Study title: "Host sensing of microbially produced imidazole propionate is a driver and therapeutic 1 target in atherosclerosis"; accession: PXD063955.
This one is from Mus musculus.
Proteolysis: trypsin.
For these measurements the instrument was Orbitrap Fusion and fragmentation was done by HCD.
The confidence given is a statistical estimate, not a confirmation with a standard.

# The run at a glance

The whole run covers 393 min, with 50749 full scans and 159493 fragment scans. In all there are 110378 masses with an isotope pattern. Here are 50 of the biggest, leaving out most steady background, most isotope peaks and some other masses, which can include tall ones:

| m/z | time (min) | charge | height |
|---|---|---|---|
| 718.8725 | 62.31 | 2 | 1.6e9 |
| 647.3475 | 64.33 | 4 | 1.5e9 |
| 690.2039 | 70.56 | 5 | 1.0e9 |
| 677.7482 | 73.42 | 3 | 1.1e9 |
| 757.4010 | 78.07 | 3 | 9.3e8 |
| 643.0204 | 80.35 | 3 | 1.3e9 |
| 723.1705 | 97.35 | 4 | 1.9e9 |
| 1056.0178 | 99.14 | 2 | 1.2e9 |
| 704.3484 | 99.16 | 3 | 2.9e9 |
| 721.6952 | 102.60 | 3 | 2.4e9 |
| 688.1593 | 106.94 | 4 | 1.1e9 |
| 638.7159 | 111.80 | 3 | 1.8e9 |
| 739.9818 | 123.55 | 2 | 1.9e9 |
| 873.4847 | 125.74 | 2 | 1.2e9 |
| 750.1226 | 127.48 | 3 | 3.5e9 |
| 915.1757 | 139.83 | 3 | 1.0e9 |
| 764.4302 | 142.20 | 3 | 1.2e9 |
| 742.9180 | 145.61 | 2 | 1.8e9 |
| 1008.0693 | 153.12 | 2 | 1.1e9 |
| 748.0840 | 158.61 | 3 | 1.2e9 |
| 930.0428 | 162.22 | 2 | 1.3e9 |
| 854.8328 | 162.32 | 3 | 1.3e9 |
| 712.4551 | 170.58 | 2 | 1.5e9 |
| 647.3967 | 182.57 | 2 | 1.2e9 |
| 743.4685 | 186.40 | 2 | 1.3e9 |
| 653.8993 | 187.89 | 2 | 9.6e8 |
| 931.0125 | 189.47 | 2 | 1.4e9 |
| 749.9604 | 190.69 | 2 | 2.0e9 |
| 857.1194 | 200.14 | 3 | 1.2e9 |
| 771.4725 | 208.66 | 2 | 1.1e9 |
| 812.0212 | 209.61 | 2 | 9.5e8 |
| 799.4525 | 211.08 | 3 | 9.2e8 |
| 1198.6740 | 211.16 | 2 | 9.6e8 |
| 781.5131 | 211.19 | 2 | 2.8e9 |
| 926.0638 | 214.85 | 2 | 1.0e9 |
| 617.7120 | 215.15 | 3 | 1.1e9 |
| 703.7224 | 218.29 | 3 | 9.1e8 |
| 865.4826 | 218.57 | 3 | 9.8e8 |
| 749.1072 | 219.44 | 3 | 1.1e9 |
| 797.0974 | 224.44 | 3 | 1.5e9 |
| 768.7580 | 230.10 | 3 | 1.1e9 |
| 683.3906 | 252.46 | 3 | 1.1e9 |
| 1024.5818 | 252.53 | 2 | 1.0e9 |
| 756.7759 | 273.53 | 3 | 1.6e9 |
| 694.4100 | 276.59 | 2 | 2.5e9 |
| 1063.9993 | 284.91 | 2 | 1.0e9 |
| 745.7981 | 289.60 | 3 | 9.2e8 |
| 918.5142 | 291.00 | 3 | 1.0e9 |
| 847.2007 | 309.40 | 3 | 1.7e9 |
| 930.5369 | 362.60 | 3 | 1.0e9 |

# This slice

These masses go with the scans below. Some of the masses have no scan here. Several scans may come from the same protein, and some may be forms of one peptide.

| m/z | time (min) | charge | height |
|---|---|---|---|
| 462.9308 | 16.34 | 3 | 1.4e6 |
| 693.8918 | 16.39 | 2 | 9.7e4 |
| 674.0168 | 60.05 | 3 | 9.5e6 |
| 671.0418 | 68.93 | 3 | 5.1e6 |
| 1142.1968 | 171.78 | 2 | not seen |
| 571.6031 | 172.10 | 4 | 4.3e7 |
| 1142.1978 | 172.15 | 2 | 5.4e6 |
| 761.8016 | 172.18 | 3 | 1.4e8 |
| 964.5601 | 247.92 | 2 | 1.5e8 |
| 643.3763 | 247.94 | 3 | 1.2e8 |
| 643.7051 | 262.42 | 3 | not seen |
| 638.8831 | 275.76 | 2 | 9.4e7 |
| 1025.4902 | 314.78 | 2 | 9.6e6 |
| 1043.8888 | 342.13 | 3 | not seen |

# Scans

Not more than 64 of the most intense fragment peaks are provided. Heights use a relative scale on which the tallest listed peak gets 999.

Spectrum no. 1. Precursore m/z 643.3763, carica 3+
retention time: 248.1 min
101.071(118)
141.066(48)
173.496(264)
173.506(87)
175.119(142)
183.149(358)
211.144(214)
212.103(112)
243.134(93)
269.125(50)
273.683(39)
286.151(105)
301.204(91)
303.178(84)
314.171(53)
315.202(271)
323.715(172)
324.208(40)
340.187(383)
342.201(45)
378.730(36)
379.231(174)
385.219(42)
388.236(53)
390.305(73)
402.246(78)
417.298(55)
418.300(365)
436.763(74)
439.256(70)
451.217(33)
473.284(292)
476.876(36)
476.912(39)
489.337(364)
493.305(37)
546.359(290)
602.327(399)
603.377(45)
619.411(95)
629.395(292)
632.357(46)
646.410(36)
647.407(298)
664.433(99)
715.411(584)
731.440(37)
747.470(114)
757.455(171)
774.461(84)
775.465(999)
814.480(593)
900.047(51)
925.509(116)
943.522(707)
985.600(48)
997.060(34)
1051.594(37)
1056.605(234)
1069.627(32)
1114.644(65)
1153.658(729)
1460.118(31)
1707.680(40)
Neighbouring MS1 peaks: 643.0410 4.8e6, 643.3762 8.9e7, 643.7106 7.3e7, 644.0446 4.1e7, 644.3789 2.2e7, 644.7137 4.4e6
Best candidate: (tmtpro)-LAGTQPLEVLEAVQR, probability 0.99
Protein: Ubiquitin-like modifier-activating enzyme 1 (Uba1, Q02053)
Annotation:
101.071(118) [immonium Q]
141.066(48) [n/a]
173.496(264) [n/a]
173.506(87) [n/a]
175.119(142) [y(1)]
183.149(358) [internal PL-CO]
211.144(214) [internal PL]
212.103(112) [n/a]
243.134(93) [internal LE]
269.125(50) [n/a]
273.683(39) [n/a]
286.151(105) [y(2)-NH3]
301.204(91) [n/a]
303.178(84) [y(2)]
314.171(53) [internal LEA]
315.202(271) [n/a]
323.715(172) [n/a]
324.208(40) [n/a]
340.187(383) [internal PLE]
342.201(45) [internal LEV]
378.730(36) [n/a]
379.231(174) [n/a]
385.219(42) [y(3)-NH3]
388.236(53) [n/a]
390.305(73) [a(1)]
402.246(78) [y(3)]
417.298(55) [n/a]
418.300(365) [b(1)]
436.763(74) [n/a]
439.256(70) [internal PLEV]
451.217(33) [n/a]
473.284(292) [y(4)]
476.876(36) [n/a]
476.912(39) [n/a]
489.337(364) [b(2)]
493.305(37) [n/a]
546.359(290) [b(3)]
602.327(399) [y(5)]
603.377(45) [n/a]
619.411(95) [a(4)]
629.395(292) [b(4)-H2O]
632.357(46) [y(11)-H2O(2+)]
646.410(36) [n/a]
647.407(298) [b(4)]
664.433(99) [n/a]
715.411(584) [y(6)]
731.440(37) [n/a]
747.470(114) [a(5)]
757.455(171) [b(5)-H2O]
774.461(84) [n/a]
775.465(999) [b(5)]
814.480(593) [y(7)]
900.047(51) [n/a]
925.509(116) [y(8)-H2O]
943.522(707) [y(8)]
985.600(48) [b(7)]
997.060(34) [n/a]
1051.594(37) [n/a]
1056.605(234) [y(9)]
1069.627(32) [n/a]
1114.644(65) [b(8)]
1153.658(729) [y(10)]
1460.118(31) [n/a]
1707.680(40) [n/a]

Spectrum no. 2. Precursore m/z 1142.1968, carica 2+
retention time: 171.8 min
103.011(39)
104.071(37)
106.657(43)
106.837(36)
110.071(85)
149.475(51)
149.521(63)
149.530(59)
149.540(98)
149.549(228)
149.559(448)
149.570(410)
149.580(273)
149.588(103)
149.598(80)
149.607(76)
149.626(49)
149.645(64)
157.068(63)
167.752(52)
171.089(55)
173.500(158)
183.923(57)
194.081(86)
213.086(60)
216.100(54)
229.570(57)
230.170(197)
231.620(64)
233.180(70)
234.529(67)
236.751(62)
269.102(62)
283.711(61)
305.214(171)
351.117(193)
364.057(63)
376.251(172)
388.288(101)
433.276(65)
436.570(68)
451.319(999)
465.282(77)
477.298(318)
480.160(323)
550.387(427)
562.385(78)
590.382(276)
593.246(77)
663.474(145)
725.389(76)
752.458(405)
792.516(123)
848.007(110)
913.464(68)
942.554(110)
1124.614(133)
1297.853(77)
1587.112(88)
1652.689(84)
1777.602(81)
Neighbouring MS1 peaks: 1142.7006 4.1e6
Best candidate: (tmtpro)-ATLPSPDK(tmtpro)LPGFK(tmtpro), probability 0.99
Protein: Ubiquitin-like modifier-activating enzyme 1 (Uba1, Q02053)
Annotation:
103.011(39) [n/a]
104.071(37) [n/a]
106.657(43) [n/a]
106.837(36) [n/a]
110.071(85) [n/a]
149.475(51) [n/a]
149.521(63) [n/a]
149.530(59) [n/a]
149.540(98) [n/a]
149.549(228) [n/a]
149.559(448) [n/a]
149.570(410) [n/a]
149.580(273) [n/a]
149.588(103) [n/a]
149.598(80) [n/a]
149.607(76) [n/a]
149.626(49) [n/a]
149.645(64) [n/a]
157.068(63) [n/a]
167.752(52) [n/a]
171.089(55) [n/a]
173.500(158) [n/a]
183.923(57) [n/a]
194.081(86) [n/a]
213.086(60) [n/a]
216.100(54) [n/a]
229.570(57) [n/a]
230.170(197) [n/a]
231.620(64) [n/a]
233.180(70) [n/a]
234.529(67) [n/a]
236.751(62) [n/a]
269.102(62) [n/a]
283.711(61) [n/a]
305.214(171) [cleaved tag]
351.117(193) [n/a]
364.057(63) [n/a]
376.251(172) [b(1)]
388.288(101) [n/a]
433.276(65) [n/a]
436.570(68) [n/a]
451.319(999) [y(1)]
465.282(77) [n/a]
477.298(318) [b(2)]
480.160(323) [n/a]
550.387(427) [n/a]
562.385(78) [a(3)]
590.382(276) [b(3)]
593.246(77) [n/a]
663.474(145) [n/a]
725.389(76) [n/a]
752.458(405) [y(4)]
792.516(123) [n/a]
848.007(110) [n/a]
913.464(68) [n/a]
942.554(110) [internal PSPDK(tmtpro)L]
1124.614(133) [n/a]
1297.853(77) [y(6)]
1587.112(88) [n/a]
1652.689(84) [n/a]
1777.602(81) [n/a]

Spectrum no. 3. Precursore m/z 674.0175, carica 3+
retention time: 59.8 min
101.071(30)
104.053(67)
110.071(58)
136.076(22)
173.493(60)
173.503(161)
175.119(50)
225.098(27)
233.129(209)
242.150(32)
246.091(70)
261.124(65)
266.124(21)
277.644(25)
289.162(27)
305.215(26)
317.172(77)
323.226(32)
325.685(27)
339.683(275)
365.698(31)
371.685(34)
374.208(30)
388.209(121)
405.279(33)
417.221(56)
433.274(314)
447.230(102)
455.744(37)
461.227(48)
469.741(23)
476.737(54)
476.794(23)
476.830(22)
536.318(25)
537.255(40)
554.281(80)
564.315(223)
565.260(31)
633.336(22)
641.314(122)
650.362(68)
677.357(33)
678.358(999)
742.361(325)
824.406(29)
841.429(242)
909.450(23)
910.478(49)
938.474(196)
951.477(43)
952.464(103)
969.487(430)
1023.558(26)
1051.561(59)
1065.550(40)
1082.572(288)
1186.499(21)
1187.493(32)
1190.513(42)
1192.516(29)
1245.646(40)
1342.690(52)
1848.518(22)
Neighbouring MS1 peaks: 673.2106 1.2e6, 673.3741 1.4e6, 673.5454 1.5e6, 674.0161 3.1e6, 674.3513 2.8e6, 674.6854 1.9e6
Best candidate: (tmtpro)-QMNPYIQVTSHQNR, probability 0.99
Protein: Ubiquitin-like modifier-activating enzyme 1 (Uba1, Q02053)
Annotation:
101.071(30) [immonium Q]
104.053(67) [immonium M]
110.071(58) [immonium H]
136.076(22) [immonium Y]
173.493(60) [n/a]
173.503(161) [n/a]
175.119(50) [y(1)]
225.098(27) [internal SH]
233.129(209) [internal PY-CO]
242.150(32) [internal IQ]
246.091(70) [internal MN]
261.124(65) [internal PY]
266.124(21) [internal HQ]
277.644(25) [y(4)(2+)]
289.162(27) [y(2)]
305.215(26) [cleaved tag]
317.172(77) [n/a]
323.226(32) [n/a]
325.685(27) [n/a]
339.683(275) [n/a]
365.698(31) [n/a]
371.685(34) [y(6)(2+)]
374.208(30) [internal PYI]
388.209(121) [n/a]
405.279(33) [a(1)]
417.221(56) [y(3)]
433.274(314) [b(1)]
447.230(102) [n/a]
455.744(37) [n/a]
461.227(48) [n/a]
469.741(23) [n/a]
476.737(54) [y(8)-NH3(2+)]
476.794(23) [n/a]
476.830(22) [n/a]
536.318(25) [a(2)]
537.255(40) [y(4)-NH3]
554.281(80) [y(4)]
564.315(223) [b(2)]
565.260(31) [n/a]
633.336(22) [n/a]
641.314(122) [y(5)]
650.362(68) [a(3)]
677.357(33) [n/a]
678.358(999) [b(3)]
742.361(325) [y(6)]
824.406(29) [y(7)-NH3]
841.429(242) [y(7)]
909.450(23) [n/a]
910.478(49) [a(5)]
938.474(196) [b(5)]
951.477(43) [y(8)-H2O]
952.464(103) [y(8)-NH3]
969.487(430) [y(8)]
1023.558(26) [a(6)]
1051.561(59) [b(6)]
1065.550(40) [y(9)-NH3]
1082.572(288) [y(9)]
1186.499(21) [n/a]
1187.493(32) [n/a]
1190.513(42) [n/a]
1192.516(29) [n/a]
1245.646(40) [y(10)]
1342.690(52) [y(11)]
1848.518(22) [n/a]

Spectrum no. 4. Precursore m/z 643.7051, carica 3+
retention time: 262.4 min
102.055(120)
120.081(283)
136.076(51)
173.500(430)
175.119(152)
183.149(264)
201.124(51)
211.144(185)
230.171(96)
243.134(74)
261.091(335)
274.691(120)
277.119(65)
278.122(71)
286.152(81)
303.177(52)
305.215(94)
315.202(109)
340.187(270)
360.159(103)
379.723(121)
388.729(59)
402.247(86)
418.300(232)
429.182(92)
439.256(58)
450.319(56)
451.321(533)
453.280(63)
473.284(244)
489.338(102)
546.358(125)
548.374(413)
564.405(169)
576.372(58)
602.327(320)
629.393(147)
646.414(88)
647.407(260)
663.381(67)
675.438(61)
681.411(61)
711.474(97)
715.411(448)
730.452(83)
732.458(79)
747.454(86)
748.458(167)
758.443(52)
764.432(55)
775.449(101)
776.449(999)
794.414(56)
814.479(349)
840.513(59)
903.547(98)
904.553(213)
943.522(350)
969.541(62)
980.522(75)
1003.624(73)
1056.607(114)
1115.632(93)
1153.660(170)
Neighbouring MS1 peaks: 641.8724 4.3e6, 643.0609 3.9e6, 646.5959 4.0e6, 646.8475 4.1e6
Compared with scan 1, the neutral mass is about 0.99 Da heavier. Shared peaks include scan 1's y(3), y(4), y(5), y(6), y(7), y(8), y(9) and y(10). Moved by the same mass: that scan's b(5) to 776.449, b(8) to 1115.632.
Best candidate: (tmtpro)-LAGTQ(deam)PLEVLEAVQR, probability 0.99
Protein: Ubiquitin-like modifier-activating enzyme 1 (Uba1, Q02053)
Annotation:
102.055(120) [immonium E]
120.081(283) [n/a]
136.076(51) [n/a]
173.500(430) [n/a]
175.119(152) [y(1)]
183.149(264) [internal PL-CO]
201.124(51) [n/a]
211.144(185) [internal PL]
230.171(96) [n/a]
243.134(74) [internal LE]
261.091(335) [n/a]
274.691(120) [n/a]
277.119(65) [n/a]
278.122(71) [n/a]
286.152(81) [y(2)-NH3]
303.177(52) [y(2)]
305.215(94) [cleaved tag]
315.202(109) [n/a]
340.187(270) [internal Q(deam)PL]
360.159(103) [n/a]
379.723(121) [n/a]
388.729(59) [n/a]
402.247(86) [y(3)]
418.300(232) [b(1)]
429.182(92) [n/a]
439.256(58) [internal PLEV]
450.319(56) [n/a]
451.321(533) [n/a]
453.280(63) [n/a]
473.284(244) [y(4)]
489.338(102) [b(2)]
546.358(125) [b(3)]
548.374(413) [n/a]
564.405(169) [n/a]
576.372(58) [n/a]
602.327(320) [y(5)]
629.393(147) [b(4)-H2O]
646.414(88) [n/a]
647.407(260) [b(4)]
663.381(67) [n/a]
675.438(61) [n/a]
681.411(61) [n/a]
711.474(97) [n/a]
715.411(448) [y(6)]
730.452(83) [n/a]
732.458(79) [n/a]
747.454(86) [n/a]
748.458(167) [a(5)]
758.443(52) [b(5)-H2O]
764.432(55) [n/a]
775.449(101) [n/a]
776.449(999) [b(5)]
794.414(56) [n/a]
814.479(349) [y(7)]
840.513(59) [n/a]
903.547(98) [n/a]
904.553(213) [n/a]
943.522(350) [y(8)]
969.541(62) [n/a]
980.522(75) [n/a]
1003.624(73) [n/a]
1056.607(114) [y(9)]
1115.632(93) [b(8)]
1153.660(170) [y(10)]

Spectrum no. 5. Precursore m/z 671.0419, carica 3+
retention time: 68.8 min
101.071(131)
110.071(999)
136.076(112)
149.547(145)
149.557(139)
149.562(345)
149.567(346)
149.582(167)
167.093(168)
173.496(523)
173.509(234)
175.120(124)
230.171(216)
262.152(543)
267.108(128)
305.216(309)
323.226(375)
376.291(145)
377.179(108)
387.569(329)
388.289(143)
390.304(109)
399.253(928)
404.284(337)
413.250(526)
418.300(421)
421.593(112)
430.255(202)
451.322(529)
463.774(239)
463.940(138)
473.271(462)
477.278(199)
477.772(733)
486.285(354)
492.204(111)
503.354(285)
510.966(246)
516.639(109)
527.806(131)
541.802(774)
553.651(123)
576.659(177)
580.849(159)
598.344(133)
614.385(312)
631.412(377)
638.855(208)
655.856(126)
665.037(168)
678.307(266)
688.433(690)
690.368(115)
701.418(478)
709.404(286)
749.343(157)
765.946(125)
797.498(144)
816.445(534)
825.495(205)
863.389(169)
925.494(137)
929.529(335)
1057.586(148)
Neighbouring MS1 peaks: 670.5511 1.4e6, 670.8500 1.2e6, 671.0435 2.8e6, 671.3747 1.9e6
Best candidate: (tmtpro)-VVQGHQ(deam)QLDSYK(tmtpro), probability 0.95
Protein: Ubiquitin-like modifier-activating enzyme 1 (Uba1, Q02053)
Annotation:
101.071(131) [immonium Q]
110.071(999) [immonium H]
136.076(112) [immonium Y]
149.547(145) [n/a]
149.557(139) [n/a]
149.562(345) [n/a]
149.567(346) [n/a]
149.582(167) [n/a]
167.093(168) [n/a]
173.496(523) [n/a]
173.509(234) [n/a]
175.120(124) [n/a]
230.171(216) [n/a]
262.152(543) [n/a]
267.108(128) [internal HQ(deam)]
305.216(309) [cleaved tag]
323.226(375) [n/a]
376.291(145) [a(1)]
377.179(108) [n/a]
387.569(329) [n/a]
388.289(143) [n/a]
390.304(109) [n/a]
399.253(928) [n/a]
404.284(337) [b(1)]
413.250(526) [b(5)(2+)]
418.300(421) [n/a]
421.593(112) [n/a]
430.255(202) [n/a]
451.322(529) [y(1)]
463.774(239) [n/a]
463.940(138) [n/a]
473.271(462) [n/a]
477.278(199) [n/a]
477.772(733) [b(6)(2+)]
486.285(354) [n/a]
492.204(111) [n/a]
503.354(285) [b(2)]
510.966(246) [n/a]
516.639(109) [n/a]
527.806(131) [n/a]
541.802(774) [b(7)(2+)]
553.651(123) [n/a]
576.659(177) [n/a]
580.849(159) [n/a]
598.344(133) [b(8)(2+)]
614.385(312) [y(2)]
631.412(377) [b(3)]
638.855(208) [n/a]
655.856(126) [b(9)(2+)]
665.037(168) [prec-H2O(3+)]
678.307(266) [n/a]
688.433(690) [b(4)]
690.368(115) [b(10)-H2O(2+)]
701.418(478) [y(3)]
709.404(286) [n/a]
749.343(157) [n/a]
765.946(125) [n/a]
797.498(144) [a(5)]
816.445(534) [y(4)]
825.495(205) [b(5)]
863.389(169) [n/a]
925.494(137) [n/a]
929.529(335) [y(5)]
1057.586(148) [y(6)]

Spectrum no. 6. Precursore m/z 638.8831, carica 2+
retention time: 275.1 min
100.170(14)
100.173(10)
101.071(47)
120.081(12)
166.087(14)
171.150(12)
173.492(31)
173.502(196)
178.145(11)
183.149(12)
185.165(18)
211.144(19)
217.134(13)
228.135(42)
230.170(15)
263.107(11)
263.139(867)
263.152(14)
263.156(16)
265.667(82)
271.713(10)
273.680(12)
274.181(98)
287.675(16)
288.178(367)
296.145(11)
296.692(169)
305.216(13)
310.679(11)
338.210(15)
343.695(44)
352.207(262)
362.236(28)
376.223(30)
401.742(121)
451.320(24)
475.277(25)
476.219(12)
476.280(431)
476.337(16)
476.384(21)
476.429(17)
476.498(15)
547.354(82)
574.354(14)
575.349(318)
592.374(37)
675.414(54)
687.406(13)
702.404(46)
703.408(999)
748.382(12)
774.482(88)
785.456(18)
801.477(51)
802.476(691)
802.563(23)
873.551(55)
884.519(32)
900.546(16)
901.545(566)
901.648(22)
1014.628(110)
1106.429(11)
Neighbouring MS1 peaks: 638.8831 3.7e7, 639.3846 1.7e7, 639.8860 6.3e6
Best candidate: (tmtpro)-GNVQVVIPF, probability 0.99
Protein: Ubiquitin-like modifier-activating enzyme 1 (Uba1, Q02053)
Annotation:
100.170(14) [n/a]
100.173(10) [n/a]
101.071(47) [immonium Q]
120.081(12) [immonium F]
166.087(14) [y(1)]
171.150(12) [n/a]
173.492(31) [n/a]
173.502(196) [n/a]
178.145(11) [n/a]
183.149(12) [internal IP-CO]
185.165(18) [n/a]
211.144(19) [internal IP]
217.134(13) [n/a]
228.135(42) [internal VQ]
230.170(15) [n/a]
263.107(11) [n/a]
263.139(867) [y(2)]
263.152(14) [n/a]
263.156(16) [n/a]
265.667(82) [n/a]
271.713(10) [n/a]
273.680(12) [n/a]
274.181(98) [n/a]
287.675(16) [n/a]
288.178(367) [n/a]
296.145(11) [n/a]
296.692(169) [n/a]
305.216(13) [cleaved tag]
310.679(11) [n/a]
338.210(15) [n/a]
343.695(44) [n/a]
352.207(262) [n/a]
362.236(28) [b(1)]
376.223(30) [y(3)]
401.742(121) [n/a]
451.320(24) [n/a]
475.277(25) [n/a]
476.219(12) [n/a]
476.280(431) [b(2)]
476.337(16) [n/a]
476.384(21) [n/a]
476.429(17) [n/a]
476.498(15) [n/a]
547.354(82) [a(3)]
574.354(14) [n/a]
575.349(318) [b(3)]
592.374(37) [n/a]
675.414(54) [a(4)]
687.406(13) [n/a]
702.404(46) [n/a]
703.408(999) [b(4)]
748.382(12) [n/a]
774.482(88) [a(5)]
785.456(18) [b(5)-NH3]
801.477(51) [n/a]
802.476(691) [b(5)]
802.563(23) [n/a]
873.551(55) [a(6)]
884.519(32) [b(6)-NH3]
900.546(16) [n/a]
901.545(566) [b(6)]
901.648(22) [n/a]
1014.628(110) [b(7)]
1106.429(11) [n/a]

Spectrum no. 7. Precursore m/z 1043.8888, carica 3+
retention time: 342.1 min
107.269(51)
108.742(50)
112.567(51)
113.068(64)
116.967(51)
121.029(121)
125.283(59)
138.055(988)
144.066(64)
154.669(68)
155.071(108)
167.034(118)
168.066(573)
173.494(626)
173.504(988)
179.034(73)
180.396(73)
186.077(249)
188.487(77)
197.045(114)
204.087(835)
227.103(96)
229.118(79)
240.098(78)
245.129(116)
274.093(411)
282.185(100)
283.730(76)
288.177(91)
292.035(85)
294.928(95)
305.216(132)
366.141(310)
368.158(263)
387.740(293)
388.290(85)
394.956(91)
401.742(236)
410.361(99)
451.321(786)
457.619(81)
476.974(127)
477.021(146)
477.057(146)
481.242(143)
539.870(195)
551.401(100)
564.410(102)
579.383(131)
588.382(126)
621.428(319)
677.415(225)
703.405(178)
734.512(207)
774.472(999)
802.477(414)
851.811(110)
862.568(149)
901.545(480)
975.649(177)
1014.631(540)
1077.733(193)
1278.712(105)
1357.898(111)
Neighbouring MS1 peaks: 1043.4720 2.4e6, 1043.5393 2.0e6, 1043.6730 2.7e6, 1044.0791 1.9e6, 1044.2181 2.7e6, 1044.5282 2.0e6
Relative to scan 6, the neutral mass is about 1852.89 Da heavier. Shared peaks include scan 6's b(4), b(5), b(6) and b(7).
Best candidate: (tmtpro)-GNVQVVIPFLTESYSSSQDPPEK(tmtpro), probability 0.90
Protein: Ubiquitin-like modifier-activating enzyme 1 (Uba1, Q02053)
Annotation:
107.269(51) [n/a]
108.742(50) [n/a]
112.567(51) [n/a]
113.068(64) [n/a]
116.967(51) [n/a]
121.029(121) [n/a]
125.283(59) [n/a]
138.055(988) [n/a]
144.066(64) [n/a]
154.669(68) [n/a]
155.071(108) [n/a]
167.034(118) [n/a]
168.066(573) [n/a]
173.494(626) [n/a]
173.504(988) [n/a]
179.034(73) [n/a]
180.396(73) [n/a]
186.077(249) [n/a]
188.487(77) [n/a]
197.045(114) [n/a]
204.087(835) [n/a]
227.103(96) [n/a]
229.118(79) [n/a]
240.098(78) [n/a]
245.129(116) [n/a]
274.093(411) [n/a]
282.185(100) [n/a]
283.730(76) [n/a]
288.177(91) [n/a]
292.035(85) [n/a]
294.928(95) [n/a]
305.216(132) [cleaved tag]
366.141(310) [n/a]
368.158(263) [n/a]
387.740(293) [y(4)(2+)]
388.290(85) [n/a]
394.956(91) [n/a]
401.742(236) [n/a]
410.361(99) [n/a]
451.321(786) [y(1)]
457.619(81) [n/a]
476.974(127) [n/a]
477.021(146) [n/a]
477.057(146) [n/a]
481.242(143) [n/a]
539.870(195) [n/a]
551.401(100) [n/a]
564.410(102) [n/a]
579.383(131) [n/a]
588.382(126) [n/a]
621.428(319) [n/a]
677.415(225) [y(3)]
703.405(178) [b(4)]
734.512(207) [n/a]
774.472(999) [y(4)]
802.477(414) [b(5)]
851.811(110) [n/a]
862.568(149) [n/a]
901.545(480) [b(6)]
975.649(177) [n/a]
1014.631(540) [b(7)]
1077.733(193) [n/a]
1278.712(105) [n/a]
1357.898(111) [n/a]

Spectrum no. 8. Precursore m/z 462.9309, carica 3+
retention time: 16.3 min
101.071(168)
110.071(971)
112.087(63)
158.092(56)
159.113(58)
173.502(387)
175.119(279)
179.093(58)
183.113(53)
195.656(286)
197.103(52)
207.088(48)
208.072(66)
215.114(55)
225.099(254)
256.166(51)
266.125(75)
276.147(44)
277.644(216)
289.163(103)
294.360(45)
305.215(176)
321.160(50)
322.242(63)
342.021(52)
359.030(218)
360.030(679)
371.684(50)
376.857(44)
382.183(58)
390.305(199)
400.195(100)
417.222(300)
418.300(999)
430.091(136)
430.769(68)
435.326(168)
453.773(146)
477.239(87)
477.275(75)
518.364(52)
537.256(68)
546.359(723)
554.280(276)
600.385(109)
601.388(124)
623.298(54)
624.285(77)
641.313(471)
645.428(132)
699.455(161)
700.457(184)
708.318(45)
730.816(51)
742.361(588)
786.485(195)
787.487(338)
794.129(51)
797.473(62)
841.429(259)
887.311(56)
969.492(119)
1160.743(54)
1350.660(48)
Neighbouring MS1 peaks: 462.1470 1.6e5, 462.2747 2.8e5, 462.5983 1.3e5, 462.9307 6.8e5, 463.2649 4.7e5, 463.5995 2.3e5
Relative to scan 3, this peptide measures about 633.26 Da lighter. Shared peaks include scan 3's y(3), y(4), y(4)(2+), y(5), y(6), y(6)(2+), y(7) and y(8). Shifted by that mass: scan 3's b(6) to 418.300 (b(1) here).
Best candidate: (tmtpro)-IQVTSHQNR, probability 0.99
Protein: Ubiquitin-like modifier-activating enzyme 1 (Uba1, Q02053)
Annotation:
101.071(168) [immonium Q]
110.071(971) [immonium H]
112.087(63) [immonium R-NH3]
158.092(56) [y(1)-NH3]
159.113(58) [n/a]
173.502(387) [n/a]
175.119(279) [y(1)]
179.093(58) [n/a]
183.113(53) [n/a]
195.656(286) [n/a]
197.103(52) [internal SH-CO]
207.088(48) [internal SH-H2O]
208.072(66) [n/a]
215.114(55) [n/a]
225.099(254) [internal SH]
256.166(51) [n/a]
266.125(75) [internal HQ]
276.147(44) [n/a]
277.644(216) [y(4)(2+)]
289.163(103) [y(2)]
294.360(45) [n/a]
305.215(176) [cleaved tag]
321.160(50) [y(5)(2+)]
322.242(63) [n/a]
342.021(52) [n/a]
359.030(218) [n/a]
360.030(679) [n/a]
371.684(50) [y(6)(2+)]
376.857(44) [n/a]
382.183(58) [n/a]
390.305(199) [a(1)]
400.195(100) [y(3)-NH3]
417.222(300) [y(3)]
418.300(999) [b(1)]
430.091(136) [n/a]
430.769(68) [n/a]
435.326(168) [n/a]
453.773(146) [n/a]
477.239(87) [n/a]
477.275(75) [b(6)-NH3(2+)]
518.364(52) [a(2)]
537.256(68) [y(4)-NH3]
546.359(723) [b(2)]
554.280(276) [y(4)]
600.385(109) [n/a]
601.388(124) [n/a]
623.298(54) [y(5)-H2O]
624.285(77) [y(5)-NH3]
641.313(471) [y(5)]
645.428(132) [b(3)]
699.455(161) [n/a]
700.457(184) [n/a]
708.318(45) [n/a]
730.816(51) [n/a]
742.361(588) [y(6)]
786.485(195) [n/a]
787.487(338) [n/a]
794.129(51) [n/a]
797.473(62) [n/a]
841.429(259) [y(7)]
887.311(56) [n/a]
969.492(119) [y(8)]
1160.743(54) [n/a]
1350.660(48) [n/a]

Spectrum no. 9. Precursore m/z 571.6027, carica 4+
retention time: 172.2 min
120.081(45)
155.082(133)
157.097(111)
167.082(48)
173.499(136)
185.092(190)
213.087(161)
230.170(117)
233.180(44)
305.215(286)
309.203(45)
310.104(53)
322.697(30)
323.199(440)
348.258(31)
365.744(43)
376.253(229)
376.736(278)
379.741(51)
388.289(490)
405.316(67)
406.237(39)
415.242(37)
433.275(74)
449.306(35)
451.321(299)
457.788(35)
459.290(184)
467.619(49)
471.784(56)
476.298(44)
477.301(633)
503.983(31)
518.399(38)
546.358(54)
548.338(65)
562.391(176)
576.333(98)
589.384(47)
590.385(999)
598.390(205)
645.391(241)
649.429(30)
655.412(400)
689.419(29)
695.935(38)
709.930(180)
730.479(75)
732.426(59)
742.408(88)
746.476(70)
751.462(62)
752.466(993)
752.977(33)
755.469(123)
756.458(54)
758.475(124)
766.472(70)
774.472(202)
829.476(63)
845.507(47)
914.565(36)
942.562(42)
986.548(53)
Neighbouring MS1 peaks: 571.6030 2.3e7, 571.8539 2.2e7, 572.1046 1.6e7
The same neutral mass as scan 2, in a different charge state and at about the same time. Shared peaks include that scan's b(1), b(2), b(3), y(1) and y(4).
Best candidate: (tmtpro)-ATLPSPDK(tmtpro)LPGFK(tmtpro), probability 0.99
Protein: Ubiquitin-like modifier-activating enzyme 1 (Uba1, Q02053)
Annotation:
120.081(45) [immonium F]
155.082(133) [internal PG]
157.097(111) [internal PS-CO]
167.082(48) [internal PS-H2O]
173.499(136) [n/a]
185.092(190) [internal PS]
213.087(161) [internal PD]
230.170(117) [n/a]
233.180(44) [n/a]
305.215(286) [cleaved tag]
309.203(45) [n/a]
310.104(53) [n/a]
322.697(30) [n/a]
323.199(440) [n/a]
348.258(31) [a(1)]
365.744(43) [n/a]
376.253(229) [b(1)]
376.736(278) [y(4)(2+)]
379.741(51) [n/a]
388.289(490) [n/a]
405.316(67) [n/a]
406.237(39) [n/a]
415.242(37) [n/a]
433.275(74) [y(5)(2+)]
449.306(35) [a(2)]
451.321(299) [y(1)]
457.788(35) [n/a]
459.290(184) [b(2)-H2O]
467.619(49) [n/a]
471.784(56) [n/a]
476.298(44) [n/a]
477.301(633) [b(2)]
503.983(31) [y(8)(3+)]
518.399(38) [n/a]
546.358(54) [n/a]
548.338(65) [internal DK(tmtpro)]
562.391(176) [a(3)]
576.333(98) [n/a]
589.384(47) [n/a]
590.385(999) [b(3)]
598.390(205) [y(2)]
645.391(241) [internal PDK(tmtpro)]
649.429(30) [y(6)(2+)]
655.412(400) [y(3)]
689.419(29) [n/a]
695.935(38) [n/a]
709.930(180) [b(8)(2+)]
730.479(75) [n/a]
732.426(59) [internal SPDK(tmtpro)]
742.408(88) [n/a]
746.476(70) [a(5)]
751.462(62) [n/a]
752.466(993) [y(4)]
752.977(33) [n/a]
755.469(123) [y(8)(2+)]
756.458(54) [b(5)-H2O]
758.475(124) [internal PDK(tmtpro)L]
766.472(70) [b(9)(2+)]
774.472(202) [b(5)]
829.476(63) [internal PSPDK(tmtpro)]
845.507(47) [n/a]
914.565(36) [n/a]
942.562(42) [internal PSPDK(tmtpro)L]
986.548(53) [b(7)]

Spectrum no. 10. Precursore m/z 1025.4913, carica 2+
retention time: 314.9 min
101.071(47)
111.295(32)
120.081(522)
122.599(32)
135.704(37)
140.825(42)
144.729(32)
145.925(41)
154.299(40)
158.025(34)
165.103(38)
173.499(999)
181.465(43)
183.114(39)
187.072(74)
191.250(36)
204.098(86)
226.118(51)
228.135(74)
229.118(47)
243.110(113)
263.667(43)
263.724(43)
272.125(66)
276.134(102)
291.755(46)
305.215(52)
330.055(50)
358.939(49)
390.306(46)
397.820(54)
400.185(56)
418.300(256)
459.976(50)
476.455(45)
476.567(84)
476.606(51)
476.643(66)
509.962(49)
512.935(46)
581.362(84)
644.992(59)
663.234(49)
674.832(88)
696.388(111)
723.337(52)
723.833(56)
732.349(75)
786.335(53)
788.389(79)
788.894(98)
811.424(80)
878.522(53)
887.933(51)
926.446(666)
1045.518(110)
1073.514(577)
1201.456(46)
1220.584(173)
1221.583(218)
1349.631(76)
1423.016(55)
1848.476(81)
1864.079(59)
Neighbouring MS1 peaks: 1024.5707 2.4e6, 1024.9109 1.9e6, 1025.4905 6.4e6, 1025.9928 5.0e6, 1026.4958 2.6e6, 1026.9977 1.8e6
Best candidate: (tmtpro)-IYDDDFFQNLDGVAN, probability 0.99
Protein: Ubiquitin-like modifier-activating enzyme 1 (Uba1, Q02053)
Annotation:
101.071(47) [immonium Q]
111.295(32) [n/a]
120.081(522) [immonium F]
122.599(32) [n/a]
135.704(37) [n/a]
140.825(42) [n/a]
144.729(32) [n/a]
145.925(41) [n/a]
154.299(40) [n/a]
158.025(34) [n/a]
165.103(38) [n/a]
173.499(999) [n/a]
181.465(43) [n/a]
183.114(39) [n/a]
187.072(74) [y(2)-NH3]
191.250(36) [n/a]
204.098(86) [y(2)]
226.118(51) [n/a]
228.135(74) [internal GVA]
229.118(47) [n/a]
243.110(113) [n/a]
263.667(43) [n/a]
263.724(43) [n/a]
272.125(66) [internal DGV]
276.134(102) [n/a]
291.755(46) [n/a]
305.215(52) [cleaved tag]
330.055(50) [n/a]
358.939(49) [n/a]
390.306(46) [a(1)]
397.820(54) [n/a]
400.185(56) [internal NLDG]
418.300(256) [b(1)]
459.976(50) [n/a]
476.455(45) [n/a]
476.567(84) [n/a]
476.606(51) [n/a]
476.643(66) [n/a]
509.962(49) [n/a]
512.935(46) [n/a]
581.362(84) [b(2)]
644.992(59) [n/a]
663.234(49) [n/a]
674.832(88) [n/a]
696.388(111) [b(3)]
723.337(52) [n/a]
723.833(56) [n/a]
732.349(75) [n/a]
786.335(53) [n/a]
788.389(79) [n/a]
788.894(98) [n/a]
811.424(80) [b(4)]
878.522(53) [n/a]
887.933(51) [n/a]
926.446(666) [b(5)]
1045.518(110) [a(6)]
1073.514(577) [b(6)]
1201.456(46) [n/a]
1220.584(173) [b(7)]
1221.583(218) [b(7)+i]
1349.631(76) [n/a]
1423.016(55) [n/a]
1848.476(81) [n/a]
1864.079(59) [n/a]

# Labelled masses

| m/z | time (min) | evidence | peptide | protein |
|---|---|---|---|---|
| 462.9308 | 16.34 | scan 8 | (tmtpro)-IQVTSHQNR | Uba1 |
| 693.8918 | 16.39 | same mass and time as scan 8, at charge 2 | (tmtpro)-IQVTSHQNR | Uba1 |
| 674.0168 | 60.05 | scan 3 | (tmtpro)-QMNPYIQVTSHQNR | Uba1 |
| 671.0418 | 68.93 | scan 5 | (tmtpro)-VVQGHQ(deam)QLDSYK(tmtpro) | Uba1 |
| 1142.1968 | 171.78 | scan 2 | (tmtpro)-ATLPSPDK(tmtpro)LPGFK(tmtpro) | Uba1 |
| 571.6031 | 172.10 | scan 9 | (tmtpro)-ATLPSPDK(tmtpro)LPGFK(tmtpro) | Uba1 |
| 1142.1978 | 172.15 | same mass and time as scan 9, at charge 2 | (tmtpro)-ATLPSPDK(tmtpro)LPGFK(tmtpro) | Uba1 |
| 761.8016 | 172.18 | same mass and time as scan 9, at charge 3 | (tmtpro)-ATLPSPDK(tmtpro)LPGFK(tmtpro) | Uba1 |
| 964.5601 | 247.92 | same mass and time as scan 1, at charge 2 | (tmtpro)-LAGTQPLEVLEAVQR | Uba1 |
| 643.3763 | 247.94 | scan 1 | (tmtpro)-LAGTQPLEVLEAVQR | Uba1 |
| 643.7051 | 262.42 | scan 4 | (tmtpro)-LAGTQ(deam)PLEVLEAVQR | Uba1 |
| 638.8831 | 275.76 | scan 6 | (tmtpro)-GNVQVVIPF | Uba1 |
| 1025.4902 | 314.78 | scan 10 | (tmtpro)-IYDDDFFQNLDGVAN | Uba1 |
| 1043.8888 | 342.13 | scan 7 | (tmtpro)-GNVQVVIPFLTESYSSSQDPPEK(tmtpro) | Uba1 |

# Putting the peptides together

- Scans 1, 2, 3, 4, 5, 6, 7, 8, 9 and 10: 8 peptides of Ubiquitin-like modifier-activating enzyme 1 (Uba1, Q02053). These scans cover residues 538-551, 559-573, 605-627, 679-693, 831-843 and 912-923 of its 1058 residues.